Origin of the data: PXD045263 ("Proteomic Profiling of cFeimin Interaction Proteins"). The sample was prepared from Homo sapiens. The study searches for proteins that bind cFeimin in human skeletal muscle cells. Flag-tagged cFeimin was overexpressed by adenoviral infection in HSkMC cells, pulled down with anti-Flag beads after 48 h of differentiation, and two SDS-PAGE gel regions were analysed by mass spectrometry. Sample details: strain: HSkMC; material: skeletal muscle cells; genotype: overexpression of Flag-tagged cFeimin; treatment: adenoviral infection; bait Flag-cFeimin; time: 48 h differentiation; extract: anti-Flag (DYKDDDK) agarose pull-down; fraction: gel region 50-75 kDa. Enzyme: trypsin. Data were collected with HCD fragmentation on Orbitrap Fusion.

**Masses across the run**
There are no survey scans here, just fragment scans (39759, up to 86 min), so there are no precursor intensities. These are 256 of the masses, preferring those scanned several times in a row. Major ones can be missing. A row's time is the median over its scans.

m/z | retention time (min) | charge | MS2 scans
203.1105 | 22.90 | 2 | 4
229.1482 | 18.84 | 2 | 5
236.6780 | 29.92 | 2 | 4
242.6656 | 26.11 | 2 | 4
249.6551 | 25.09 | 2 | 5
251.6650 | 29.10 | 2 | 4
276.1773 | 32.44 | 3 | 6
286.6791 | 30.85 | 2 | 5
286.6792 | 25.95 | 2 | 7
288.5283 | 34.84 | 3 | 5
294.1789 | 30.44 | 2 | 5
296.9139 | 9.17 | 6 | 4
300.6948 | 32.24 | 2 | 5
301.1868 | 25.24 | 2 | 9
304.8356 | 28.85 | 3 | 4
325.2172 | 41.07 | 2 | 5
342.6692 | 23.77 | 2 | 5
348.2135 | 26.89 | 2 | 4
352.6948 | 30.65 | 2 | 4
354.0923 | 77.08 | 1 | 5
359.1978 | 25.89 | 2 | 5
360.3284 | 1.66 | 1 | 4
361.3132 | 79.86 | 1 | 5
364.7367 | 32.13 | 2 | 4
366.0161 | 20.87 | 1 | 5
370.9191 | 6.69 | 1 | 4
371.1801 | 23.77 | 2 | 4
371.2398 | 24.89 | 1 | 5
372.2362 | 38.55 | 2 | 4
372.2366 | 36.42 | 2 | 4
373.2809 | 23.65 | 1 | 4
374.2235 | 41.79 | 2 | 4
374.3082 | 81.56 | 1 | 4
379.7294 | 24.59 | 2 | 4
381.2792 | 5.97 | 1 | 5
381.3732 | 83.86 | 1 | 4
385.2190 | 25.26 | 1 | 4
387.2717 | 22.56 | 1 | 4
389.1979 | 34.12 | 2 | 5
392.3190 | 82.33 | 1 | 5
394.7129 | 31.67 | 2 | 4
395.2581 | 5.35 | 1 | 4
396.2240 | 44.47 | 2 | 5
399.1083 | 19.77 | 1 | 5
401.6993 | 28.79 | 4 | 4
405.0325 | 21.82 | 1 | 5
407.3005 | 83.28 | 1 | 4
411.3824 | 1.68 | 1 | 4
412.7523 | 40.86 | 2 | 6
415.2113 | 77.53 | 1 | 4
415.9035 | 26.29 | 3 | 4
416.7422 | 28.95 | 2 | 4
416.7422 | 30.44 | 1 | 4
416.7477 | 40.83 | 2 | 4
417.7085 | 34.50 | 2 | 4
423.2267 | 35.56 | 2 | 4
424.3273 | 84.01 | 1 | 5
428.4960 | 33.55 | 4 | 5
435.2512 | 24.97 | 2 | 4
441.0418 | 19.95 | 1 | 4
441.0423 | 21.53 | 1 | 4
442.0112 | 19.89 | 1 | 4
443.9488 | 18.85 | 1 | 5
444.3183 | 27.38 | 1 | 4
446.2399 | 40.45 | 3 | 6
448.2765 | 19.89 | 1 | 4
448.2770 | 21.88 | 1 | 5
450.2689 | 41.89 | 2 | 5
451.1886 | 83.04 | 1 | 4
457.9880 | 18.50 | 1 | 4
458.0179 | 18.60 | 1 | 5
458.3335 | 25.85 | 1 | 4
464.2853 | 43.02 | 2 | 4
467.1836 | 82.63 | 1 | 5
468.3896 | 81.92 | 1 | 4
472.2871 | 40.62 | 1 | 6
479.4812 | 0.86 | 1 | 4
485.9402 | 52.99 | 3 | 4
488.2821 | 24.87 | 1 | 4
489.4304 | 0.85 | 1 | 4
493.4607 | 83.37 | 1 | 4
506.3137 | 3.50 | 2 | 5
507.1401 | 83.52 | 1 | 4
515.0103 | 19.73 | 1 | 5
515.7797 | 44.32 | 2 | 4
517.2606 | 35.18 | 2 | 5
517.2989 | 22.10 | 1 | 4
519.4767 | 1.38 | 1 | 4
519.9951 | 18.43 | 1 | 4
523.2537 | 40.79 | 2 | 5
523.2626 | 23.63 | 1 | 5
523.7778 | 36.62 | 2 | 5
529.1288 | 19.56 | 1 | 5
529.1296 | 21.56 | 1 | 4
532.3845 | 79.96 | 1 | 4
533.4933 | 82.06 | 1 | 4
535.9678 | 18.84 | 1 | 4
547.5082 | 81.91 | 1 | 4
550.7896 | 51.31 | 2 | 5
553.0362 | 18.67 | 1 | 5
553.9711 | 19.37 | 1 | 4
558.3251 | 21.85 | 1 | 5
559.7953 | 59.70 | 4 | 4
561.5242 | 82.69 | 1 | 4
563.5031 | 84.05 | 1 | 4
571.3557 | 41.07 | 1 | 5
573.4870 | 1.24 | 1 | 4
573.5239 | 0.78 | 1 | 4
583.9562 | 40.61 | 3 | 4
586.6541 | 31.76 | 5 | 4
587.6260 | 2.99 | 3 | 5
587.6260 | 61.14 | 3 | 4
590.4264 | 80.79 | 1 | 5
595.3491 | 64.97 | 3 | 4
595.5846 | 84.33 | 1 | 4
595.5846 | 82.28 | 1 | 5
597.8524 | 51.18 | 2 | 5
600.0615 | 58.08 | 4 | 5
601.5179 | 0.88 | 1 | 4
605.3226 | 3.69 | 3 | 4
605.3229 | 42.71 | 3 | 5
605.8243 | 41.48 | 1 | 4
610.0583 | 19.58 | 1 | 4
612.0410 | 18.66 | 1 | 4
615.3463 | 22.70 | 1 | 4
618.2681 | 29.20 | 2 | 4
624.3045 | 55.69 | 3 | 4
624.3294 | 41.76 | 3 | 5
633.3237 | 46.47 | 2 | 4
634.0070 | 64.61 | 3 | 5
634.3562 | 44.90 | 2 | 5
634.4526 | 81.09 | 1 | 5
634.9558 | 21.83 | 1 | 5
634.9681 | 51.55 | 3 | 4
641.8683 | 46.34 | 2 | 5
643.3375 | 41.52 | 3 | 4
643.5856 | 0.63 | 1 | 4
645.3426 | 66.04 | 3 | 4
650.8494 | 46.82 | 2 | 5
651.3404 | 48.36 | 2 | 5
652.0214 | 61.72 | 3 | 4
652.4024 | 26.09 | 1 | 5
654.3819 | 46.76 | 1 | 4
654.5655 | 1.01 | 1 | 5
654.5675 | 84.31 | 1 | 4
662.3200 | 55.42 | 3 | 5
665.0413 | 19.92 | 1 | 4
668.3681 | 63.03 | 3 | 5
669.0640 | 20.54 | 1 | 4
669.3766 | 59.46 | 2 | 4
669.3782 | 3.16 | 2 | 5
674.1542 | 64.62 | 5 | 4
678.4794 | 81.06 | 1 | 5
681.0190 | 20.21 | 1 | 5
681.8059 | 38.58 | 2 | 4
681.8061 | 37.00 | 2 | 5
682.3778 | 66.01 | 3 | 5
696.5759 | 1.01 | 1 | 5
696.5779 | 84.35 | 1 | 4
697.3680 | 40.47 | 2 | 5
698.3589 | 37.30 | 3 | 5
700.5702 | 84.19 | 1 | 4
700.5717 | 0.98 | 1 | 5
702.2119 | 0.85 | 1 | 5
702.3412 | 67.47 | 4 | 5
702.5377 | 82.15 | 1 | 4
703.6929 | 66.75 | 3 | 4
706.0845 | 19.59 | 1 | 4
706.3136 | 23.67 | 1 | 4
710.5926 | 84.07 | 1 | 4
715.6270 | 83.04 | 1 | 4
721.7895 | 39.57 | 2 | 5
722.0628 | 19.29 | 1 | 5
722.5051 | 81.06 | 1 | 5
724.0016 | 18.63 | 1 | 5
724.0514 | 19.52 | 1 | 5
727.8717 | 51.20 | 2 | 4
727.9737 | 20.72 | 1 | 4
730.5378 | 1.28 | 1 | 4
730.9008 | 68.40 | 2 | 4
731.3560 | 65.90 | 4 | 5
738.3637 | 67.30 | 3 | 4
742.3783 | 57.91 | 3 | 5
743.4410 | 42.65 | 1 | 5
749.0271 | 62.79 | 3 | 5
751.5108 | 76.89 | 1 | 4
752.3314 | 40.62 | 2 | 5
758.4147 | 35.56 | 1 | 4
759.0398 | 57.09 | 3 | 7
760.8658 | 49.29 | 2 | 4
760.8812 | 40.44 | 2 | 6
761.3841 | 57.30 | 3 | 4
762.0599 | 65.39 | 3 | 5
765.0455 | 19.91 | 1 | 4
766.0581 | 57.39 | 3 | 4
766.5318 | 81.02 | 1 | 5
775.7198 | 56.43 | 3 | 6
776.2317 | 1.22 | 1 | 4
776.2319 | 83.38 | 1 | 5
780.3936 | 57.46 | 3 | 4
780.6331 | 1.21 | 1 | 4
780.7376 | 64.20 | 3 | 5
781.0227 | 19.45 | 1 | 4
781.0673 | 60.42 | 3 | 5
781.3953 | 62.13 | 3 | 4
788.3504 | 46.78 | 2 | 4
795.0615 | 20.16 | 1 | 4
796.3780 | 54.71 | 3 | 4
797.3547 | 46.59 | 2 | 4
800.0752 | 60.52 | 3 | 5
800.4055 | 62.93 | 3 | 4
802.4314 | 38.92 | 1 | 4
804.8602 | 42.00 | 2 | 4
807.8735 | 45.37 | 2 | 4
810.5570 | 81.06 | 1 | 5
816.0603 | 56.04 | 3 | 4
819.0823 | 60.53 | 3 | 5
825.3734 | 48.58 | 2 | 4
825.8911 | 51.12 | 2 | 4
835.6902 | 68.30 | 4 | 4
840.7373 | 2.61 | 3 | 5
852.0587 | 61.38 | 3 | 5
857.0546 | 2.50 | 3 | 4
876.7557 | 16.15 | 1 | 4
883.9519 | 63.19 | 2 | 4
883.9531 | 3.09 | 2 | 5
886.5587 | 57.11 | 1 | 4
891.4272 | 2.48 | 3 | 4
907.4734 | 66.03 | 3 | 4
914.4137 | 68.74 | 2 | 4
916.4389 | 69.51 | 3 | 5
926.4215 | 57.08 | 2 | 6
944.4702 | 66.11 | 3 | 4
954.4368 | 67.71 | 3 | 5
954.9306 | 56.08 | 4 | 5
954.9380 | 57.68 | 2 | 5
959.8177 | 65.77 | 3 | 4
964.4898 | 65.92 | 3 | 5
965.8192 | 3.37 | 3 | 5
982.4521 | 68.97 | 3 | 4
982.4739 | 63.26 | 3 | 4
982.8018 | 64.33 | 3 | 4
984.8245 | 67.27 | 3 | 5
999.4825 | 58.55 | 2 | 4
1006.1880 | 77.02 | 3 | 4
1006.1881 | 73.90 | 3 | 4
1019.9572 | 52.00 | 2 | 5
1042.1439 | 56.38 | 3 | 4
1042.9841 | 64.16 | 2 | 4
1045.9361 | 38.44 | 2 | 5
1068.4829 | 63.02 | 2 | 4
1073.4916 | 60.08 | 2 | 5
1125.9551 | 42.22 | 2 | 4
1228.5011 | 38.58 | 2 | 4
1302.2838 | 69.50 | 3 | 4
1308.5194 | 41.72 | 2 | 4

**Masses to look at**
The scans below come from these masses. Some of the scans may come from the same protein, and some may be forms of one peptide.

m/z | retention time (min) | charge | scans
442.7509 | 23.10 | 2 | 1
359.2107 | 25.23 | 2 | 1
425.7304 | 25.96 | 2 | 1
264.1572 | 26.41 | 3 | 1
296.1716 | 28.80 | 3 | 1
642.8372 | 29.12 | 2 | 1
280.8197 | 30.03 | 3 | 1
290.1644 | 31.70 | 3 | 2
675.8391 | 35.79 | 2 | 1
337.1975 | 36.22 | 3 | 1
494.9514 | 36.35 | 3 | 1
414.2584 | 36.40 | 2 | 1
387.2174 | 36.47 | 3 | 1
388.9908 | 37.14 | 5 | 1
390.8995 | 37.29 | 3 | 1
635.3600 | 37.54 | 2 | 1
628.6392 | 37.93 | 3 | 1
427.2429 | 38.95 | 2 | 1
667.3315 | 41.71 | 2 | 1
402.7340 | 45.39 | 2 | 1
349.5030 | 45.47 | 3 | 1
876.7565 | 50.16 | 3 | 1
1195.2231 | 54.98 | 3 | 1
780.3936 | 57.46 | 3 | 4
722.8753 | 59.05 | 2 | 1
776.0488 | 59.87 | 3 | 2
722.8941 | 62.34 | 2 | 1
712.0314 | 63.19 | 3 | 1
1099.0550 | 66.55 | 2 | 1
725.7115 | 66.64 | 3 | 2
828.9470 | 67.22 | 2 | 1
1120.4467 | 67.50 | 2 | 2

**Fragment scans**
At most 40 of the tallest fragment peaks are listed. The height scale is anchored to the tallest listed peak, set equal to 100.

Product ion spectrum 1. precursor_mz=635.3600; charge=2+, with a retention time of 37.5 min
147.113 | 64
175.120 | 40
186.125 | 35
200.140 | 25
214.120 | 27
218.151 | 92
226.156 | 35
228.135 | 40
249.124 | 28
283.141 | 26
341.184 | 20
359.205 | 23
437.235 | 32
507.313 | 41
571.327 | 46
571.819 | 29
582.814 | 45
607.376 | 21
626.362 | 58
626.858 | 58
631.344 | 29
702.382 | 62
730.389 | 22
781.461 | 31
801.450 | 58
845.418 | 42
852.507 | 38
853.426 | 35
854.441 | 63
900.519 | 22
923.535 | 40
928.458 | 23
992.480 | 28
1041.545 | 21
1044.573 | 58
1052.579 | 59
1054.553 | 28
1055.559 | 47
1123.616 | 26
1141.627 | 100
Fragment ions: [(147.113, "y1"), (200.140, "y2-H2O"), (214.120, "int. AAA"), (218.151, "y2"), (226.156, "b2"), (341.184, "int. PGSV"), (626.362, "parent-H2O++"), (626.858, "parent-H2O++ M+1"), (631.344, "y7"), (702.382, "y8"), (781.461, "b9"), (801.450, "y9"), (900.519, "y10"), (923.535, "b11"), (1044.573, "y12"), (1052.579, "b12"), (1123.616, "b13"), (1141.627, "y13")]
Top hit: KPGSVVAAAAAEAK
Certainty: firm
Protein: Methyl-CpG-binding protein 2 (MECP2, P51608)

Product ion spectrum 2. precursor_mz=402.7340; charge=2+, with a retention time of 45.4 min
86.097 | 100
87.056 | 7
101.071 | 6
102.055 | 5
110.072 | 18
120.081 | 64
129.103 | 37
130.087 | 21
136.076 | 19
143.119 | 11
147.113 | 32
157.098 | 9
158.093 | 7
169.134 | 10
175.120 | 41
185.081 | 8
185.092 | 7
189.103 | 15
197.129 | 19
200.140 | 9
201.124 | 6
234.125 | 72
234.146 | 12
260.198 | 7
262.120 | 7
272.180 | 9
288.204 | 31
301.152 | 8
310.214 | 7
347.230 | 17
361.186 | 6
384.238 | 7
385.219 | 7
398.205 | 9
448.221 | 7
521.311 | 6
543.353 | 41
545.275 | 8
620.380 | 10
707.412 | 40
Fragment ions: [(86.097, "Imm-L/I"), (87.056, "Imm-N"), (120.081, "Imm-F"), (129.103, "y1-H2O"), (130.087, "y1-NH3"), (147.113, "y1"), (157.098, "a2"), (185.092, "b2"), (234.125, "int. NF-CO"), (260.198, "y2"), (262.120, "int. NF"), (301.152, "int. SVN"), (361.186, "int. VNF"), (398.205, "b4"), (448.221, "int. SVNF"), (521.311, "y4"), (545.275, "b5"), (620.380, "y5"), (707.412, "y6")]
Top hit: PSVNFLK
Certainty: firm
Protein: Sequestosome-1 (SQSTM1, Q13501) (or a close relative)

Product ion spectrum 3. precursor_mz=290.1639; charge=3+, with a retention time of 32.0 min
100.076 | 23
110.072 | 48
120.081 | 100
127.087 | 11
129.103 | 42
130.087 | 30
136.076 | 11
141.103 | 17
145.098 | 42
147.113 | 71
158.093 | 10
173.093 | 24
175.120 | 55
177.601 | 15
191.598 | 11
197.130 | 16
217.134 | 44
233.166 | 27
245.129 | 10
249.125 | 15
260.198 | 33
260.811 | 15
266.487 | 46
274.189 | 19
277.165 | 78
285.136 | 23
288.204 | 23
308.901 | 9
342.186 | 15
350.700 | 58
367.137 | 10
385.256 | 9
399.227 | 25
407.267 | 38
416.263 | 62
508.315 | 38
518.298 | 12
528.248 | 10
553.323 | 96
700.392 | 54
Fragment ions: [(110.072, "Imm-H"), (120.081, "Imm-F"), (141.103, "a2"), (158.093, "y1-NH3"), (175.120, "y1"), (217.134, "int. PF-CO"), (245.129, "int. PF"), (266.487, "y6+++"), (277.165, "y4++"), (285.136, "int. FH"), (288.204, "y2"), (342.186, "y5-NH3++"), (350.700, "y5++"), (399.227, "y6++"), (416.263, "y3"), (553.323, "y4"), (700.392, "y5")]
Top hit: APFHQLR
Certainty: firm
Protein: SWI/SNF-related matrix-associated actin-dependent regulator of chromatin subfamily A member 5 (SMARCA5, O60264) (or a close relative)

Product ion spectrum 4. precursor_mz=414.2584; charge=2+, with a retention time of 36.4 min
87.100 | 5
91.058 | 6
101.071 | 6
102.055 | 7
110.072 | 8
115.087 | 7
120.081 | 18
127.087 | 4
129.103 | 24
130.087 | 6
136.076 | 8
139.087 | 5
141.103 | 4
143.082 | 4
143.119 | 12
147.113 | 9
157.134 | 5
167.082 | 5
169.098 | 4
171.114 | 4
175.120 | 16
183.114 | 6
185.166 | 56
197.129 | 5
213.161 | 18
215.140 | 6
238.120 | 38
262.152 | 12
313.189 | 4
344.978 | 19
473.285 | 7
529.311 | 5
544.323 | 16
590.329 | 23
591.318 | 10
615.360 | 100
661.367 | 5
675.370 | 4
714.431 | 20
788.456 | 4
Fragment ions: [(115.087, "int. AA-CO"), (143.082, "int. AA"), (143.119, "int. VA-CO"), (171.114, "int. VA"), (175.120, "y1"), (185.166, "a2"), (213.161, "b2"), (473.285, "y4"), (544.323, "y5"), (615.360, "y6"), (714.431, "y7")]
Top hit: IVAALNAR
Certainty: firm
Protein: WD repeat-containing protein 46 (WDR46, O15213)

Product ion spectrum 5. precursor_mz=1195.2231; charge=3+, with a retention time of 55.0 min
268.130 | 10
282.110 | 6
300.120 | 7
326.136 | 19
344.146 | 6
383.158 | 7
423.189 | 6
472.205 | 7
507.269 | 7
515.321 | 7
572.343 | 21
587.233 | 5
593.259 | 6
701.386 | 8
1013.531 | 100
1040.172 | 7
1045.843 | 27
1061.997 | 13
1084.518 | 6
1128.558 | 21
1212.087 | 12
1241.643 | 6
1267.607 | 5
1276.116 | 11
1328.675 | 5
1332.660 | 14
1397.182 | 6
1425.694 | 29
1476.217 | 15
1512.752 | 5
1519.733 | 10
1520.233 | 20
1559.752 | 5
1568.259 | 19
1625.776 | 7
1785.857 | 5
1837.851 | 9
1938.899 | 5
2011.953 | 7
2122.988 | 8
Fragment ions: no assignments
Top hit: not identified

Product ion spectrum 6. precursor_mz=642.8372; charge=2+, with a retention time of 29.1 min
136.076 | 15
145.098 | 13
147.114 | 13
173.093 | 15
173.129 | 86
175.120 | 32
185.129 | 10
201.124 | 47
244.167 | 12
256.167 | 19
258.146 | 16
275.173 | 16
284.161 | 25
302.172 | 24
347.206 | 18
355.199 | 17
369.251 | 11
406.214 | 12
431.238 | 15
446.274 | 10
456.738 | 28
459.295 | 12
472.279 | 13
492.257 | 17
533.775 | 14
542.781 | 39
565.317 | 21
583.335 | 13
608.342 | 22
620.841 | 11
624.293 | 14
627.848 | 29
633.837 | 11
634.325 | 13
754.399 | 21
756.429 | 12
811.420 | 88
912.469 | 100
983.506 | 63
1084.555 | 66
Fragment ions: [(145.098, "int. TA-CO"), (173.093, "int. TA"), (173.129, "a2"), (175.120, "y1"), (201.124, "b2"), (284.161, "b3-H2O"), (302.172, "b3"), (347.206, "y3"), (355.199, "b4-H2O"), (406.214, "y8++"), (446.274, "y4"), (456.738, "y9++"), (492.257, "y10++"), (533.775, "y11-H2O++"), (542.781, "y11++"), (565.317, "y5-H2O"), (583.335, "y5"), (633.837, "parent-H2O++"), (634.325, "parent-NH3++"), (754.399, "y7"), (811.420, "y8"), (912.469, "y9"), (983.506, "y10"), (1084.555, "y11")]
Top hit: SLTATGGNHVTAR
Certainty: firm
Protein: Filamin-C (FLNC, Q14315)

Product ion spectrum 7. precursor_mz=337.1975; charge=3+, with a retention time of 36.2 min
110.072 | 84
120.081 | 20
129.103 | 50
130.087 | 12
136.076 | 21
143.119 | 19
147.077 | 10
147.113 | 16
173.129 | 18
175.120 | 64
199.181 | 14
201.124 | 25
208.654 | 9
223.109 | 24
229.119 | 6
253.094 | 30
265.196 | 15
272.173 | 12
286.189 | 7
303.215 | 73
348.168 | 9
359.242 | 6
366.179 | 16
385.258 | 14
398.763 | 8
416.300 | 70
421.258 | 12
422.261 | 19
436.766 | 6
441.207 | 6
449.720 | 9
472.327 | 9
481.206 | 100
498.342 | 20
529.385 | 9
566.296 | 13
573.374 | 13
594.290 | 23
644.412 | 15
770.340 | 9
Fragment ions: [(110.072, "Imm-H"), (175.120, "y1"), (201.124, "int. DL-CO"), (208.654, "y3++"), (229.119, "int. DL"), (253.094, "b2"), (265.196, "y4++"), (286.189, "y2-NH3"), (303.215, "y2"), (348.168, "b3-H2O"), (366.179, "b3"), (416.300, "y3"), (436.766, "y7++"), (481.206, "b4"), (529.385, "y4"), (566.296, "a5"), (594.290, "b5"), (644.412, "y5")]
Top hit: HDLDIIKR
Certainty: firm
Protein: Ran-binding protein 6 (RANBP6, O60518)

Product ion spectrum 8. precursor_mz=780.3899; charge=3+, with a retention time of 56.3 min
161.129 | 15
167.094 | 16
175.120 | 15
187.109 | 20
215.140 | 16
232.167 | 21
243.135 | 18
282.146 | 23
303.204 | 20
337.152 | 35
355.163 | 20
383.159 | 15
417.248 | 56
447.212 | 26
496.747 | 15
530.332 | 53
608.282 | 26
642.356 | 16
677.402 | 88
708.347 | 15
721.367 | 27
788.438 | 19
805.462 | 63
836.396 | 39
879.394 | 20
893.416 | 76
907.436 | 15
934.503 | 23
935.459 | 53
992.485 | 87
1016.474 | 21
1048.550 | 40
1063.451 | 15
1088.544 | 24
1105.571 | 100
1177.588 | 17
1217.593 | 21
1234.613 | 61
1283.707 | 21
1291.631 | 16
Fragment ions: [(175.120, "y1"), (417.248, "y3"), (1088.544, "b10-H2O"), (1105.571, "y9"), (1177.588, "b11"), (1217.593, "b12-NH3"), (1234.613, "b12")]
Top hit: EKISKGEYGNAGIM(ox)AEVEELR
Certainty: good
Protein: Filamin A-interacting protein 1-like (FILIP1L, Q4L180)

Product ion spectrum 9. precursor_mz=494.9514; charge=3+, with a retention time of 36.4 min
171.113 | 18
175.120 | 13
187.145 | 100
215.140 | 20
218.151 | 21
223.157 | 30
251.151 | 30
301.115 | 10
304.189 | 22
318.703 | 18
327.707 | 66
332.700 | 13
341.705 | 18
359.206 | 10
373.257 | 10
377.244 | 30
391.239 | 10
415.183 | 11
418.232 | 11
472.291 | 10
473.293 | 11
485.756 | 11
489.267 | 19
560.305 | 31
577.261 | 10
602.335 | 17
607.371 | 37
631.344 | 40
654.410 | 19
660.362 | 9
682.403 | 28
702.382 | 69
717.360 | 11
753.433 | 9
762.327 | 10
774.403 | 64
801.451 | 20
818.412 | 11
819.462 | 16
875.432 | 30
Compared with scan 1, this peptide measures about 213.13 Da heavier. The peaks in common include that scan's y2, y7, y8 and y9.
Fragment ions: [(218.151, "y2"), (332.700, "b7-H2O++"), (341.705, "b7++"), (391.239, "b8++"), (418.232, "y4"), (489.267, "y5"), (560.305, "y6"), (631.344, "y7"), (654.410, "a7"), (660.362, "b15-NH3++"), (682.403, "b7"), (702.382, "y8"), (801.451, "y9")]
Top hit: GRKPGSVVAAAAAEAK
Certainty: good
Protein: Methyl-CpG-binding protein 2 (MECP2, P51608)

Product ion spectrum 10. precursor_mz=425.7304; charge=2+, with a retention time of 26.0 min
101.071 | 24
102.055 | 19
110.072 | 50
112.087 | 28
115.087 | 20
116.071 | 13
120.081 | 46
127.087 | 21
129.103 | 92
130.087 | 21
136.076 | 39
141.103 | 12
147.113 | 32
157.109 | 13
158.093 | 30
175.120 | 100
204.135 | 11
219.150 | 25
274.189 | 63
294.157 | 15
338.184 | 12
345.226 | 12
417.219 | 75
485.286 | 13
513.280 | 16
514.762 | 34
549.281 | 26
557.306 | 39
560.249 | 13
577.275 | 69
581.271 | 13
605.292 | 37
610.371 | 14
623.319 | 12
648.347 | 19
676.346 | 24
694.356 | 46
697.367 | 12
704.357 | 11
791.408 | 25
Fragment ions: [(102.055, "Imm-E"), (112.087, "Imm-R-NH3"), (136.076, "Imm-Y"), (157.109, "y1-H2O"), (158.093, "y1-NH3"), (175.120, "y1"), (274.189, "y2"), (417.219, "parent-NH3++"), (549.281, "a5"), (560.249, "b5-NH3"), (577.275, "b5"), (623.319, "y5"), (648.347, "a6"), (676.346, "b6"), (694.356, "y6")]
Top hit: RAGYEVR
Certainty: firm
Protein: Ran-binding protein 6 (RANBP6, O60518)

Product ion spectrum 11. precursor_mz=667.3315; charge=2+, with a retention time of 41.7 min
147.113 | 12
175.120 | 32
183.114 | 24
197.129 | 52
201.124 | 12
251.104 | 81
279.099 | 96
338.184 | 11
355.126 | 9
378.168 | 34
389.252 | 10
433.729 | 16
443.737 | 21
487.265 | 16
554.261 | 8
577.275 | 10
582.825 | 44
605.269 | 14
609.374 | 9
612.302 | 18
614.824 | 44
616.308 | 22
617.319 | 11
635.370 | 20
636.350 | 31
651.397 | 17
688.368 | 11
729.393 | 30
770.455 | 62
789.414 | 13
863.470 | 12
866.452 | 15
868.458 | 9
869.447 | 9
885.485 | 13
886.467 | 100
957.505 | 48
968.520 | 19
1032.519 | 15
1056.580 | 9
Fragment ions: [(175.120, "y1"), (355.126, "b3"), (433.729, "y7++"), (487.265, "y4"), (577.275, "a5"), (605.269, "b5"), (616.308, "y5"), (729.393, "y6"), (866.452, "y7")]
Top hit: (pyro)-QQDLHLESPQR
Certainty: good
Protein: Coiled-coil domain-containing protein 86 (CCDC86, Q9H6F5)

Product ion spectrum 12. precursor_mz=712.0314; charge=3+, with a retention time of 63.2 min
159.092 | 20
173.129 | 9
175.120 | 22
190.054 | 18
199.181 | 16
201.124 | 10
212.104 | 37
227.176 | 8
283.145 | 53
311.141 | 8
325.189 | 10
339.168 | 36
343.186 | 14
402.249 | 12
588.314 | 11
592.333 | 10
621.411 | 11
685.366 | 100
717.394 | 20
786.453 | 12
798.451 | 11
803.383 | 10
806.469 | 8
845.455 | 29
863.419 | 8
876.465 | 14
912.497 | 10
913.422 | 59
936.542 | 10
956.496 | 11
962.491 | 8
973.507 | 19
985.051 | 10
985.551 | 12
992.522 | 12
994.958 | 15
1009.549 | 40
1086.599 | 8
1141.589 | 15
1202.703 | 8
Fragment ions: [(175.120, "y1"), (199.181, "a2"), (227.176, "b2"), (325.189, "int. PNL"), (343.186, "y6++"), (402.249, "y3"), (588.314, "y5"), (685.366, "y6"), (798.451, "y7"), (863.419, "b8"), (912.497, "y8"), (962.491, "b9"), (992.522, "y9-NH3"), (1009.549, "y9")]
Top hit: LLSSGFEEVYPNLPADVQR
Certainty: firm
Protein: Ran-binding protein 6 (RANBP6, O60518)

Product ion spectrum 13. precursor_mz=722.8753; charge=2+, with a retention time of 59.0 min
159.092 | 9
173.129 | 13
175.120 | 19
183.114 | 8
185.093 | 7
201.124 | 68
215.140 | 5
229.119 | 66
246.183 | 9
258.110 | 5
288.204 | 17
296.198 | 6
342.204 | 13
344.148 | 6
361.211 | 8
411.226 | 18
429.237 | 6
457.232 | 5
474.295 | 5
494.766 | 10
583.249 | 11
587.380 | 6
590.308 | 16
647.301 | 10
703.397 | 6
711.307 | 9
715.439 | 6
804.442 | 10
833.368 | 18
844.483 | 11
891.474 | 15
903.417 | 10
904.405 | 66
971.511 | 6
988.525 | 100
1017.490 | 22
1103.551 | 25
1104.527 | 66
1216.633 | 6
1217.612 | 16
Fragment ions: [(159.092, "Imm-W"), (175.120, "y1"), (185.093, "int. PS"), (201.124, "a2"), (215.140, "int. TI"), (229.119, "b2"), (342.204, "b3"), (344.148, "int. DID"), (429.237, "a4"), (457.232, "b4"), (494.766, "y8++"), (590.308, "y4"), (703.397, "y5"), (804.442, "y6"), (891.474, "y7"), (988.525, "y8"), (1103.551, "y9"), (1216.633, "y10")]
Top hit: LDIDPSTITWQR
Certainty: firm
Protein: Monofunctional C1-tetrahydrofolate synthase, mitochondrial (MTHFD1L, Q6UB35)

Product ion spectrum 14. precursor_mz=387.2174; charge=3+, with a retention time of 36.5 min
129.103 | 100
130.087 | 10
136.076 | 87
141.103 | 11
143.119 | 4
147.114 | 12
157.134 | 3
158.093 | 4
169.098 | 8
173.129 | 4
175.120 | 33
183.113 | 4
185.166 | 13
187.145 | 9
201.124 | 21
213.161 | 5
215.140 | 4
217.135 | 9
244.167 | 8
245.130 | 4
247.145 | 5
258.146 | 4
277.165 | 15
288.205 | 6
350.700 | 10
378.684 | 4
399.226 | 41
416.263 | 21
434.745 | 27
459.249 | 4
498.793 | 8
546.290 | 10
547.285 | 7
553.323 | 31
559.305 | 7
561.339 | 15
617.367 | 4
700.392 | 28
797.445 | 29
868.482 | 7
Compared with scan 3, this peptide measures about 291.16 Da heavier. Recurring here: scan 3's y1, y2, y3, y4, y4++, y5, y5++ and y6++.
Fragment ions: [(136.076, "Imm-Y"), (141.103, "int. AP-CO"), (158.093, "y1-NH3"), (169.098, "int. AP"), (175.120, "y1"), (217.135, "int. PF-CO"), (245.130, "int. PF"), (277.165, "y4++"), (288.205, "y2"), (350.700, "y5++"), (399.226, "y6++"), (416.263, "y3"), (434.745, "y7++"), (498.793, "y8++"), (553.323, "y4"), (700.392, "y5"), (797.445, "y6"), (868.482, "y7")]
Top hit: YKAPFHQLR
Certainty: firm
Protein: SWI/SNF-related matrix-associated actin-dependent regulator of chromatin subfamily A member 5 (SMARCA5, O60264) (or a close relative)

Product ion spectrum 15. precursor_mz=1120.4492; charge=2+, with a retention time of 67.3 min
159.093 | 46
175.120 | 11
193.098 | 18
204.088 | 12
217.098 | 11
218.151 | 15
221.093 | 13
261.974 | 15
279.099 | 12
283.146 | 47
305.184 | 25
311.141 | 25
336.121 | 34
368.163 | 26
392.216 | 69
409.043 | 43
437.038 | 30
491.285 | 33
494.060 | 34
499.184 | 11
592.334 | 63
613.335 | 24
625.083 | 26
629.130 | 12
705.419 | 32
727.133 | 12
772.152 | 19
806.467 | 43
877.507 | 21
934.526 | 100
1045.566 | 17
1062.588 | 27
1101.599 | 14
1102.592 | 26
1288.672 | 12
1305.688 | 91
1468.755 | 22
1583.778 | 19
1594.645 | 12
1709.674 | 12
Fragment ions: no assignments
Top hit: unassigned

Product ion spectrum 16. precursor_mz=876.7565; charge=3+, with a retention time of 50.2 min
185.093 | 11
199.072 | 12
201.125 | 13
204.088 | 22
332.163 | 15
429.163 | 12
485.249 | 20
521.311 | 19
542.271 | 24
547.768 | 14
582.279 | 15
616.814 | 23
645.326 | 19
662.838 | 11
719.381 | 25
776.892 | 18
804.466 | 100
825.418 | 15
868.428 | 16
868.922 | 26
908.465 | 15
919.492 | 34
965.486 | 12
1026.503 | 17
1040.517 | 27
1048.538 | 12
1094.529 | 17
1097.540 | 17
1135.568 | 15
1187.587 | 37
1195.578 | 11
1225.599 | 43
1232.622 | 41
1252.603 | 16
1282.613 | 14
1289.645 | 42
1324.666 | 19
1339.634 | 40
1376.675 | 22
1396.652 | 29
Fragment ions: [(185.093, "int. PS"), (429.163, "int. PSED"), (521.311, "y4"), (542.271, "b5"), (547.768, "b11++"), (582.279, "b12-H2O++"), (616.814, "y11++"), (645.326, "y12++"), (804.466, "y7"), (919.492, "y8"), (965.486, "b10"), (1048.538, "y9"), (1094.529, "b11"), (1135.568, "y10"), (1232.622, "y11"), (1252.603, "b13"), (1289.645, "y12"), (1339.634, "b14"), (1376.675, "y13"), (1396.652, "b15")]
Top hit: AGE(cam)ARPGPTAESASGPSEDPSVNFLK
Certainty: speculative
Alternative assignments: AGEARPGPTAE(cam)SASGPSEDPSVNFLK, speculative
Protein: Sequestosome-1 (SQSTM1, Q13501), if the peptide is right

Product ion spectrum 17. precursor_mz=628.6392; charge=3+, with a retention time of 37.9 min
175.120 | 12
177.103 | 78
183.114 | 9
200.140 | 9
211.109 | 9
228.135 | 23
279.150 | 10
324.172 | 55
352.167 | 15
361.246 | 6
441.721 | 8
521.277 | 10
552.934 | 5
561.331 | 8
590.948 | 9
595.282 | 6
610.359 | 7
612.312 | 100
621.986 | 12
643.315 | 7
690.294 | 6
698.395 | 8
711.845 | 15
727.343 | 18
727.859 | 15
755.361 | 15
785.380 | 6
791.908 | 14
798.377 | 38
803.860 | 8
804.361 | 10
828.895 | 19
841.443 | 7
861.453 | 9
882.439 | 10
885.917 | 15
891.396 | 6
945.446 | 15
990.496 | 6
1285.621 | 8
Fragment ions: [(200.140, "a2"), (211.109, "b2-NH3"), (228.135, "b2"), (361.246, "y3"), (552.934, "y14+++"), (561.331, "y5"), (590.948, "y15+++"), (643.315, "y11++"), (711.845, "y12++"), (755.361, "y13++"), (803.860, "b14-H2O++"), (804.361, "b14-H2O++ M+1"), (828.895, "y14++"), (861.453, "y7"), (885.917, "y15++"), (990.496, "y8"), (1285.621, "y11")]
Top hit: LNFSHGTHEYHAETIK
Certainty: firm
Protein: Pyruvate kinase PKM (PKM, P14618)

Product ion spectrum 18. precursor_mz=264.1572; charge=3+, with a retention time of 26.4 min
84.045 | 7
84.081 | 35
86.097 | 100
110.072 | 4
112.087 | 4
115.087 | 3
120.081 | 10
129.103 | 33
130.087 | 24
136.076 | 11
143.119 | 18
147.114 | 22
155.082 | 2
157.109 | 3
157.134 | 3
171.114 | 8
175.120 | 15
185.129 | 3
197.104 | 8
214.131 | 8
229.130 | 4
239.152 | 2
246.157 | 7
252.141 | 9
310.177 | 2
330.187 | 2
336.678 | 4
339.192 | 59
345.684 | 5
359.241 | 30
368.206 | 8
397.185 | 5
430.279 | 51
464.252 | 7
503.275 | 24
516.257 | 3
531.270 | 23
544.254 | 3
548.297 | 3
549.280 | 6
Fragment ions: [(84.081, "Imm-K-NH3"), (86.097, "Imm-L/I"), (112.087, "Imm-R-NH3"), (129.103, "y1-H2O"), (130.087, "y1-NH3"), (136.076, "Imm-Y"), (143.119, "a2"), (147.114, "y1"), (155.082, "int. PG"), (171.114, "b2"), (214.131, "int. GR"), (310.177, "y2"), (339.192, "y6++"), (368.206, "int. GRPG"), (464.252, "y4")]
Top hit: IGRPGYK
Certainty: firm
Protein: Splicing factor 3A subunit 2 (SF3A2, Q15428)

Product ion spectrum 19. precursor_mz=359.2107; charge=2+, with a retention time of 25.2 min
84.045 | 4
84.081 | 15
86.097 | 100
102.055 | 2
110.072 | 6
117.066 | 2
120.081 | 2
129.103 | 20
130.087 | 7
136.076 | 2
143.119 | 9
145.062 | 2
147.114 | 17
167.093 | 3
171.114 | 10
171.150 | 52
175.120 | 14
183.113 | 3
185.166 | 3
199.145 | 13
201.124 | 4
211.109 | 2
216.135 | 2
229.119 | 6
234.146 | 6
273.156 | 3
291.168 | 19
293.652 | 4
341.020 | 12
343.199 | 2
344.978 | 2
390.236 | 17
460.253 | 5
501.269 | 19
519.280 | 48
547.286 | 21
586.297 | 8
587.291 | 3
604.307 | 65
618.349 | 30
Fragment ions: [(84.045, "Imm-E-H2O"), (84.081, "Imm-K-NH3"), (102.055, "Imm-E"), (117.066, "int. GS-CO"), (129.103, "y1-H2O"), (130.087, "y1-NH3"), (145.062, "int. GS"), (147.114, "y1"), (171.150, "a2"), (199.145, "b2"), (201.124, "int. VE-CO"), (211.109, "int. VE-H2O"), (216.135, "y2-H2O"), (229.119, "int. VE"), (234.146, "y2"), (273.156, "y3-H2O"), (291.168, "y3"), (390.236, "y4"), (501.269, "y5-H2O"), (519.280, "y5"), (618.349, "y6")]
Top hit: VVEVGSK
Certainty: good
Protein: Pyruvate kinase PKM (PKM, P14618)

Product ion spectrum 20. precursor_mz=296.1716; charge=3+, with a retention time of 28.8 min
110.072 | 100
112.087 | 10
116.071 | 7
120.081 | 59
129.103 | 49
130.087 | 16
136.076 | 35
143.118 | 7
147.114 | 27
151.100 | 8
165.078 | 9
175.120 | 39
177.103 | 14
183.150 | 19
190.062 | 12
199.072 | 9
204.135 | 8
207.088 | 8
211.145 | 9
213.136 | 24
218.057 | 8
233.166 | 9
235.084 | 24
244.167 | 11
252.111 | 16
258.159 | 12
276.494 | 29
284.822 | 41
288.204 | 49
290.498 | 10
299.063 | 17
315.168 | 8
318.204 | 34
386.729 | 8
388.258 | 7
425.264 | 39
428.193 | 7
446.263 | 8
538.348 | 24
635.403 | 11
Fragment ions: [(110.072, "Imm-H"), (112.087, "Imm-R-NH3"), (175.120, "y1"), (183.150, "int. PL-CO"), (211.145, "int. PL"), (213.136, "y3++"), (235.084, "b2-NH3"), (252.111, "b2"), (258.159, "y6+++"), (288.204, "y2"), (290.498, "parent-NH3+++"), (318.204, "y5++"), (425.264, "y3"), (538.348, "y4"), (635.403, "y5")]
Top hit: NHPLHIR
Certainty: firm
Protein: 2-hydroxyacyl-CoA lyase 2 (ILVBL, A1L0T0)

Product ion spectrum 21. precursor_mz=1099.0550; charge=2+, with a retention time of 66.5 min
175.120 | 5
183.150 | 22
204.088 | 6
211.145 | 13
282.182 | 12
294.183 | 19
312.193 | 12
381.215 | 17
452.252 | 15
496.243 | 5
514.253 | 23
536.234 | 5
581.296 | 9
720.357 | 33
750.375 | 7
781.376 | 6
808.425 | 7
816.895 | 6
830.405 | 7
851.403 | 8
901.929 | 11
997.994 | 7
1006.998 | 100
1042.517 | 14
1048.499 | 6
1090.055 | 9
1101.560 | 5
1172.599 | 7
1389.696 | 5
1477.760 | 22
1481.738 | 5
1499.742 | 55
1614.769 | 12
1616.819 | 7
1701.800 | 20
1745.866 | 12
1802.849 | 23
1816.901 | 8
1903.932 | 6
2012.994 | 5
Fragment ions: no assignments
Top hit: not identified

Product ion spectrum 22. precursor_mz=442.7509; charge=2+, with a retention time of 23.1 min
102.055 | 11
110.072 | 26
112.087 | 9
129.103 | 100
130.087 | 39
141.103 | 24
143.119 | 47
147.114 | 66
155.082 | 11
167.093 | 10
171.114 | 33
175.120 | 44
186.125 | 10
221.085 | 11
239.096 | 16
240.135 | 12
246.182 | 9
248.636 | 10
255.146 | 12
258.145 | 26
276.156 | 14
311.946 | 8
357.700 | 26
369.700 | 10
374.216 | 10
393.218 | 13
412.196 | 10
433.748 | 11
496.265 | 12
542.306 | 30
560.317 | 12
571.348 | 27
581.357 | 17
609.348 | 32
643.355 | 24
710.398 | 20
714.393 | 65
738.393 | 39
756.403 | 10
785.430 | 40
Fragment ions: [(102.055, "Imm-E"), (110.072, "Imm-H"), (112.087, "Imm-R-NH3"), (129.103, "y1-H2O"), (130.087, "y1-NH3"), (147.114, "y1"), (248.636, "b4++"), (258.145, "y2-H2O"), (276.156, "y2"), (369.700, "b6++"), (433.748, "parent-H2O++"), (496.265, "b4"), (581.357, "a5"), (609.348, "b5"), (710.398, "a6"), (738.393, "b6")]
Top hit: TRHTLEK
Certainty: good
Protein: Caveolae-associated protein 1 (CAVIN1, Q6NZI2)

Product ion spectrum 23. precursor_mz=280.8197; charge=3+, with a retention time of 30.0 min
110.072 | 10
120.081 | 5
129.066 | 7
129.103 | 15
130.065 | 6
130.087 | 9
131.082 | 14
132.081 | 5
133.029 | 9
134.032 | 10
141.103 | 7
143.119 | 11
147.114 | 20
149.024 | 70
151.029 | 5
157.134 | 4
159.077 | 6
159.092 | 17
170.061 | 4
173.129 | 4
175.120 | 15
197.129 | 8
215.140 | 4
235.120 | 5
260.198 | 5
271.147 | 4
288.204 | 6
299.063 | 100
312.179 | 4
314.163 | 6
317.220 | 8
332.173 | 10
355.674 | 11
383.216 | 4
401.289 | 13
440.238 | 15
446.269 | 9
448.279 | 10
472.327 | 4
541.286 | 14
Fragment ions: [(110.072, "Imm-H"), (159.092, "Imm-W"), (175.120, "y1"), (271.147, "y5++"), (312.179, "y2"), (355.674, "y6-NH3++"), (383.216, "y3"), (440.238, "y4"), (541.286, "y5")]
Top hit: LWTGAHR
Certainty: firm
Protein: Lipase maturation factor 2 (LMF2, Q9BU23)

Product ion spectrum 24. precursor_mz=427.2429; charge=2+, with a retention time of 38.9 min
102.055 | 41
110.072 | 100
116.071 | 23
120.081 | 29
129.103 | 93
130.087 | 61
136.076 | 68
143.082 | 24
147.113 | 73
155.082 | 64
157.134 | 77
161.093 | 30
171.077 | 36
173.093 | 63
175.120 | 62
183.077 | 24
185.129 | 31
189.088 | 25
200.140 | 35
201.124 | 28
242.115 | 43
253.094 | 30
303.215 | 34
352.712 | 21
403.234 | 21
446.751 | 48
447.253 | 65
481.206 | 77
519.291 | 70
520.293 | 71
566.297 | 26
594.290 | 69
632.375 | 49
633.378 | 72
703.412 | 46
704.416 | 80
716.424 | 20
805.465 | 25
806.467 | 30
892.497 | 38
Against scan 7, the neutral mass is about 156.10 Da lighter. Shared peaks include scan 7's b2, b4 and b5. Moved by the same mass: scan 7's y2 to 147.113 (y1 here).
Fragment ions: [(110.072, "Imm-H"), (129.103, "y1-H2O"), (130.087, "y1-NH3"), (147.113, "y1"), (253.094, "b2"), (481.206, "b4"), (566.297, "a5"), (594.290, "b5"), (716.424, "y6")]
Top hit: HDLDIIK
Certainty: firm
Protein: Ran-binding protein 6 (RANBP6, O60518)

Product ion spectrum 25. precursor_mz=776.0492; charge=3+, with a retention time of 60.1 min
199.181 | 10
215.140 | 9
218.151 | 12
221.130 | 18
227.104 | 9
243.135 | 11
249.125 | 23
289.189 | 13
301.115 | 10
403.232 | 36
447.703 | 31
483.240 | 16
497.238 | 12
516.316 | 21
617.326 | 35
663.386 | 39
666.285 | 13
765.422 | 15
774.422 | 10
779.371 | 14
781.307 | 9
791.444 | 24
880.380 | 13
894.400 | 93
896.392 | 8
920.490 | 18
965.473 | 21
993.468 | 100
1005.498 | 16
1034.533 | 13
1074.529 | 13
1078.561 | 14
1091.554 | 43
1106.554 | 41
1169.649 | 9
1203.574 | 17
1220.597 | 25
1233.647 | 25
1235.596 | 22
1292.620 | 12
Fragment ions: [(447.703, "y8++"), (497.238, "y9++"), (894.400, "y8"), (965.473, "b18-NH3++"), (993.468, "y9")]
Top hit: QVASKAEENLLM(ox)VLGTDMSDR selected as M+3
Certainty: tentative
Protein: Conserved oligomeric Golgi complex subunit 4 (COG4, Q9H9E3), if the peptide is right

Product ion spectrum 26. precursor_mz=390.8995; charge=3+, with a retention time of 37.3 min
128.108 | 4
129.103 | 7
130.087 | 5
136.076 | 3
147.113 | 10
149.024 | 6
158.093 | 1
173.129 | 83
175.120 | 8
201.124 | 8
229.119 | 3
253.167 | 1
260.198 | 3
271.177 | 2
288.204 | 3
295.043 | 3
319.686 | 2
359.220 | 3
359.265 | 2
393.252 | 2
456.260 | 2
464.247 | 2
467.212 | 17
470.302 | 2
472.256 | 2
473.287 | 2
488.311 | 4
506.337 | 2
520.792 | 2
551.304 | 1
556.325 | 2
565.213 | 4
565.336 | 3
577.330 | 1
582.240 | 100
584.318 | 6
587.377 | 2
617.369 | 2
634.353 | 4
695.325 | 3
Fragment ions: [(129.103, "y1-H2O"), (130.087, "y1-NH3"), (147.113, "y1"), (253.167, "b2-NH3"), (260.198, "y2"), (359.265, "y3"), (456.260, "b4"), (470.302, "y4-H2O"), (488.311, "y4"), (520.792, "y9-NH3++"), (556.325, "a5"), (584.318, "b5"), (587.377, "y5")]
Top hit: IREGQVEVLK
Certainty: good
Protein: Caveolae-associated protein 1 (CAVIN1, Q6NZI2)

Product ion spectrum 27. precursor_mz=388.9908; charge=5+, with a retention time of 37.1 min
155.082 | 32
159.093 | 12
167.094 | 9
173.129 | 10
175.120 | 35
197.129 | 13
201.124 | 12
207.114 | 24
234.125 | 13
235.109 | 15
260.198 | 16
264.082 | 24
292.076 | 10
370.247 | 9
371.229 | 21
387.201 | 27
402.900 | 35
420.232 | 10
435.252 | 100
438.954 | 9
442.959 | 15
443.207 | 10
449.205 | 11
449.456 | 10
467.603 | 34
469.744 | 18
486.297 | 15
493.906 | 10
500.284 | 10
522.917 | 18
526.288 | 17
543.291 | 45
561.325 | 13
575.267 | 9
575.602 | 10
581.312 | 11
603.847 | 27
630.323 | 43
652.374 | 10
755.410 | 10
Fragment ions: [(260.198, "y2"), (493.906, "y12+++"), (522.917, "y13+++"), (561.325, "y5"), (755.410, "y6")]
Top hit: LNFSHGTHEYH(cam)AETIK
Certainty: speculative
Alternative assignments: (cam)-LNFSHGTHEYHAETIK, speculative
Protein: Pyruvate kinase PKM (PKM, P14618), if the peptide is right

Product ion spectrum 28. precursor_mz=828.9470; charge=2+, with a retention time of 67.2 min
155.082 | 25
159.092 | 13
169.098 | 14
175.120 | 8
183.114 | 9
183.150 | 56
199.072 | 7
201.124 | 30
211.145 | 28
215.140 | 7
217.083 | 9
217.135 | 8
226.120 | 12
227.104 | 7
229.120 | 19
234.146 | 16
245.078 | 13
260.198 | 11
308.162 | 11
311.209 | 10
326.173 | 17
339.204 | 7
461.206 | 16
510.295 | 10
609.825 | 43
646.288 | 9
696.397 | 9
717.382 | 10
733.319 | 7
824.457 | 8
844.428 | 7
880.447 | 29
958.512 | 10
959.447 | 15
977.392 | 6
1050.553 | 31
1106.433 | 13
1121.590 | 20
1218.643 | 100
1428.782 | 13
Fragment ions: [(169.098, "int. PA"), (183.150, "int. PL-CO"), (201.124, "a2"), (211.145, "int. PL"), (226.120, "int. PAG"), (229.120, "b2"), (260.198, "y2"), (308.162, "b3-H2O"), (326.173, "b3"), (339.204, "int. LPAG"), (609.825, "y11++"), (717.382, "y6"), (880.447, "y7"), (1050.553, "y9"), (1121.590, "y10"), (1218.643, "y11"), (1428.782, "y13")]
Top hit: EVPLPAGIYNLDDLK
Certainty: firm
Protein: General transcription and DNA repair factor IIH helicase subunit XPD (ERCC2, P18074)

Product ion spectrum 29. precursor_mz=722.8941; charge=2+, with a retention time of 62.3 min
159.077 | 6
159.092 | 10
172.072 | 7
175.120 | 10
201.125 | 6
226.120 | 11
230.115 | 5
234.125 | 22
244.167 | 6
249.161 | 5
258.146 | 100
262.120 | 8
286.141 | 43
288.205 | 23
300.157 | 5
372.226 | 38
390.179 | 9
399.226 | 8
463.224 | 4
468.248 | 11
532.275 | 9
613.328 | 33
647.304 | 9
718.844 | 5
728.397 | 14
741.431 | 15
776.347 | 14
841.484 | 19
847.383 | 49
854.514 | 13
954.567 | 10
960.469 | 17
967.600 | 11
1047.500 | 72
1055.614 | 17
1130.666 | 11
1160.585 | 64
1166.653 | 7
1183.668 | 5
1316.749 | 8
Fragment ions: [(234.125, "a2"), (258.146, "y2-NH3"), (262.120, "b2"), (300.157, "int. LDA"), (372.226, "y3"), (390.179, "b3"), (728.397, "y7"), (841.484, "y8"), (954.567, "y9"), (1055.614, "y10"), (1166.653, "y11-NH3"), (1183.668, "y11")]
Top hit: NFQTLLDAGLPQK
Certainty: firm
Protein: Heterogeneous nuclear ribonucleoprotein Q (SYNCRIP, O60506)

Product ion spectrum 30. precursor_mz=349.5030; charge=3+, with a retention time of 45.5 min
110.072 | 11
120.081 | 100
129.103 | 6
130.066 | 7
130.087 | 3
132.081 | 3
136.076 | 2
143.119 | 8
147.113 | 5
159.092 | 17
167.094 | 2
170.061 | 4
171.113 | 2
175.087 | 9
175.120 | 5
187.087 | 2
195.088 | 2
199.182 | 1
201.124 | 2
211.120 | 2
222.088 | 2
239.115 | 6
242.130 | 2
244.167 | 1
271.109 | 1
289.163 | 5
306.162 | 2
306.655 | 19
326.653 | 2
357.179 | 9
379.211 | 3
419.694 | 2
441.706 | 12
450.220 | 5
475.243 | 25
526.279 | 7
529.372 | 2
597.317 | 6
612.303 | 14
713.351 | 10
Fragment ions: [(110.072, "Imm-H"), (120.081, "Imm-F"), (159.092, "Imm-W"), (175.120, "y1"), (211.120, "int. TH-CO"), (239.115, "int. TH"), (289.163, "y2"), (306.162, "a2"), (306.655, "y4++"), (357.179, "y5++"), (441.706, "y6-NH3++"), (450.220, "y6++"), (475.243, "y3"), (612.303, "y4"), (713.351, "y5")]
Top hit: FWTHWNR
Certainty: firm
Protein: Splicing factor 3A subunit 2 (SF3A2, Q15428)

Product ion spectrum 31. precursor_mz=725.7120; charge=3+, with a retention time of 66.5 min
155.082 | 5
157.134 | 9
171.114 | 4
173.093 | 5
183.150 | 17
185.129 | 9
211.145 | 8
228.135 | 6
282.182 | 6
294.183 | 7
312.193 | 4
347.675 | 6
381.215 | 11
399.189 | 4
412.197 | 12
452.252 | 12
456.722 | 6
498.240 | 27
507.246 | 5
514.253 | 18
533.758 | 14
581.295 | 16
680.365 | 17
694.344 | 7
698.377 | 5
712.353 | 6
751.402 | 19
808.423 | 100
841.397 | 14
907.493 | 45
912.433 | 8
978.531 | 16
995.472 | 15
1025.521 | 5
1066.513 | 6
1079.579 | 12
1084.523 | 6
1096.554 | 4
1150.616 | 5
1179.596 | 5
Fragment ions: [(155.082, "int. AT-H2O"), (157.134, "a2"), (171.114, "int. AV"), (173.093, "int. AT"), (183.150, "int. PI-CO"), (185.129, "b2"), (211.145, "int. PI"), (228.135, "int. AVG"), (282.182, "b3"), (294.183, "y2"), (312.193, "int. PIT"), (381.215, "y3"), (399.189, "int. PTEA"), (452.252, "y4"), (514.253, "int. PITSD"), (581.295, "y5"), (680.365, "y6"), (698.377, "b7"), (751.402, "y7"), (808.423, "y8"), (907.493, "y9"), (978.531, "y10"), (1025.521, "b10"), (1079.579, "y11"), (1096.554, "b11"), (1150.616, "y12"), (1179.596, "b12-H2O")]
Top hit: LAPITSDPTEATAVGAVEASFK
Certainty: firm
Protein: Pyruvate kinase PKM (PKM, P14618)

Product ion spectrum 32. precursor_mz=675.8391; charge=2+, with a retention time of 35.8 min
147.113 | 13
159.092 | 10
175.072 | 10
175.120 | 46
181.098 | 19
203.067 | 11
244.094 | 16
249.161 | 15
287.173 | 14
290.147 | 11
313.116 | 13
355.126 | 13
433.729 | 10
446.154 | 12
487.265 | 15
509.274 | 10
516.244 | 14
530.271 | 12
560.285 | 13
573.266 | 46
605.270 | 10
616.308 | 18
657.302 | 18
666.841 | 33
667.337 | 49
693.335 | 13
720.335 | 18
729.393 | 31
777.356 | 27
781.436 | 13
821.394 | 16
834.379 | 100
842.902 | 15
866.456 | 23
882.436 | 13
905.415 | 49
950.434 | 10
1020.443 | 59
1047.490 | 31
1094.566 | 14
Relative to scan 11, the neutral mass is about 17.02 Da heavier. Recurring here: scan 11's y1, y4, y5, y6, y7 and y7++.
Fragment ions: [(175.120, "y1"), (355.126, "b3-NH3"), (433.729, "y7++"), (487.265, "y4"), (516.244, "b9-NH3++"), (605.270, "b5-NH3"), (616.308, "y5"), (666.841, "parent-H2O++"), (667.337, "parent-NH3++"), (729.393, "y6"), (866.456, "y7"), (1094.566, "y9")]
Top hit: QQDLHLESPQR
Certainty: firm
Protein: Coiled-coil domain-containing protein 86 (CCDC86, Q9H6F5)
Likely interfering peptide: DSQDAGGFGPEDR [z=2] - b2 203.067, y2 290.147, b4 446.154, y5 573.266, y6 720.335, y7 777.356, y8 834.379, y9 905.415, y10 1020.443

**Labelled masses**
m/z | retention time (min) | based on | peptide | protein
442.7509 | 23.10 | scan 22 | TRHTLEK | CAVIN1
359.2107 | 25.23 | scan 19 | VVEVGSK | PKM
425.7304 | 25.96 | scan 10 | RAGYEVR | RANBP6
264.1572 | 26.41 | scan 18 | IGRPGYK | SF3A2
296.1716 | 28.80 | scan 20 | NHPLHIR | ILVBL
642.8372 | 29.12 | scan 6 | SLTATGGNHVTAR | FLNC
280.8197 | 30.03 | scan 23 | LWTGAHR | LMF2
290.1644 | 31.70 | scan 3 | APFHQLR | SMARCA5 (or a close relative)
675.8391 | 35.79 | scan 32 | QQDLHLESPQR | CCDC86
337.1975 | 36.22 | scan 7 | HDLDIIKR | RANBP6
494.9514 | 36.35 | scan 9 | GRKPGSVVAAAAAEAK | MECP2
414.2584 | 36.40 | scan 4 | IVAALNAR | WDR46
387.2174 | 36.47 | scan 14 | YKAPFHQLR | SMARCA5 (or a close relative)
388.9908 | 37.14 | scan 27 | LNFSHGTHEYH(cam)AETIK (only a guess) | PKM, if the peptide is right
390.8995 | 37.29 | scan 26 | IREGQVEVLK | CAVIN1
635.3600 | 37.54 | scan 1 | KPGSVVAAAAAEAK | MECP2
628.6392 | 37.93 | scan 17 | LNFSHGTHEYHAETIK | PKM
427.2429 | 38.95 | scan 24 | HDLDIIK | RANBP6
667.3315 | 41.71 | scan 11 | (pyro)-QQDLHLESPQR | CCDC86
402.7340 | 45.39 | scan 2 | PSVNFLK | SQSTM1 (or a close relative)
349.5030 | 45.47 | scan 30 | FWTHWNR | SF3A2
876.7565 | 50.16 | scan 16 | AGE(cam)ARPGPTAESASGPSEDPSVNFLK (only a guess) | SQSTM1, if the peptide is right
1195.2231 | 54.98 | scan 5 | unlabelled | -
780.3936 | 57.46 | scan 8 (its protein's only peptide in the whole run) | EKISKGEYGNAGIM(ox)AEVEELR | FILIP1L (rests on one peptide)
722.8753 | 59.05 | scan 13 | LDIDPSTITWQR | MTHFD1L
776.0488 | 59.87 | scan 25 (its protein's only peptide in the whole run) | QVASKAEENLLM(ox)VLGTDMSDR selected as M+3 (only a guess) | COG4, if the peptide is right (rests on one peptide)
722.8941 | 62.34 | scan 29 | NFQTLLDAGLPQK | SYNCRIP
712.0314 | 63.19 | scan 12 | LLSSGFEEVYPNLPADVQR | RANBP6
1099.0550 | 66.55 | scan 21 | unlabelled | -
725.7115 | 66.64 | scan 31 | LAPITSDPTEATAVGAVEASFK | PKM
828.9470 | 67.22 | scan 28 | EVPLPAGIYNLDDLK | ERCC2
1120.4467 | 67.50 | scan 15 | unlabelled | -

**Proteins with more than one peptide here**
- Scans 1 and 9: 2 peptides of Methyl-CpG-binding protein 2 (MECP2, P51608). These scans cover residues 269-284 of its 486 residues.
- Scans 3 and 14: 2 peptides of SWI/SNF-related matrix-associated actin-dependent regulator of chromatin subfamily A member 5 (SMARCA5, O60264). These scans cover residues 928-936 of its 1052 residues. Each could also come from a close relative.
- Scans 7, 10, 12 and 24: 4 peptides of Ran-binding protein 6 (RANBP6, O60518). These scans cover residues 61-67, 77-95 and 176-183 of its 1105 residues.
- Scans 17, 19 and 31: 3 peptides of Pyruvate kinase PKM (PKM, P14618). These scans cover residues 74-89, 167-173 and 401-422 of its 531 residues. Scan 27 may belong here too.
- Scans 18 and 30: 2 peptides of Splicing factor 3A subunit 2 (SF3A2, Q15428). These scans cover residues 112-118 and 195-201 of its 464 residues.
- Scans 22 and 26: 2 peptides of Caveolae-associated protein 1 (CAVIN1, Q6NZI2). These scans cover residues 266-272 and 328-337 of its 390 residues.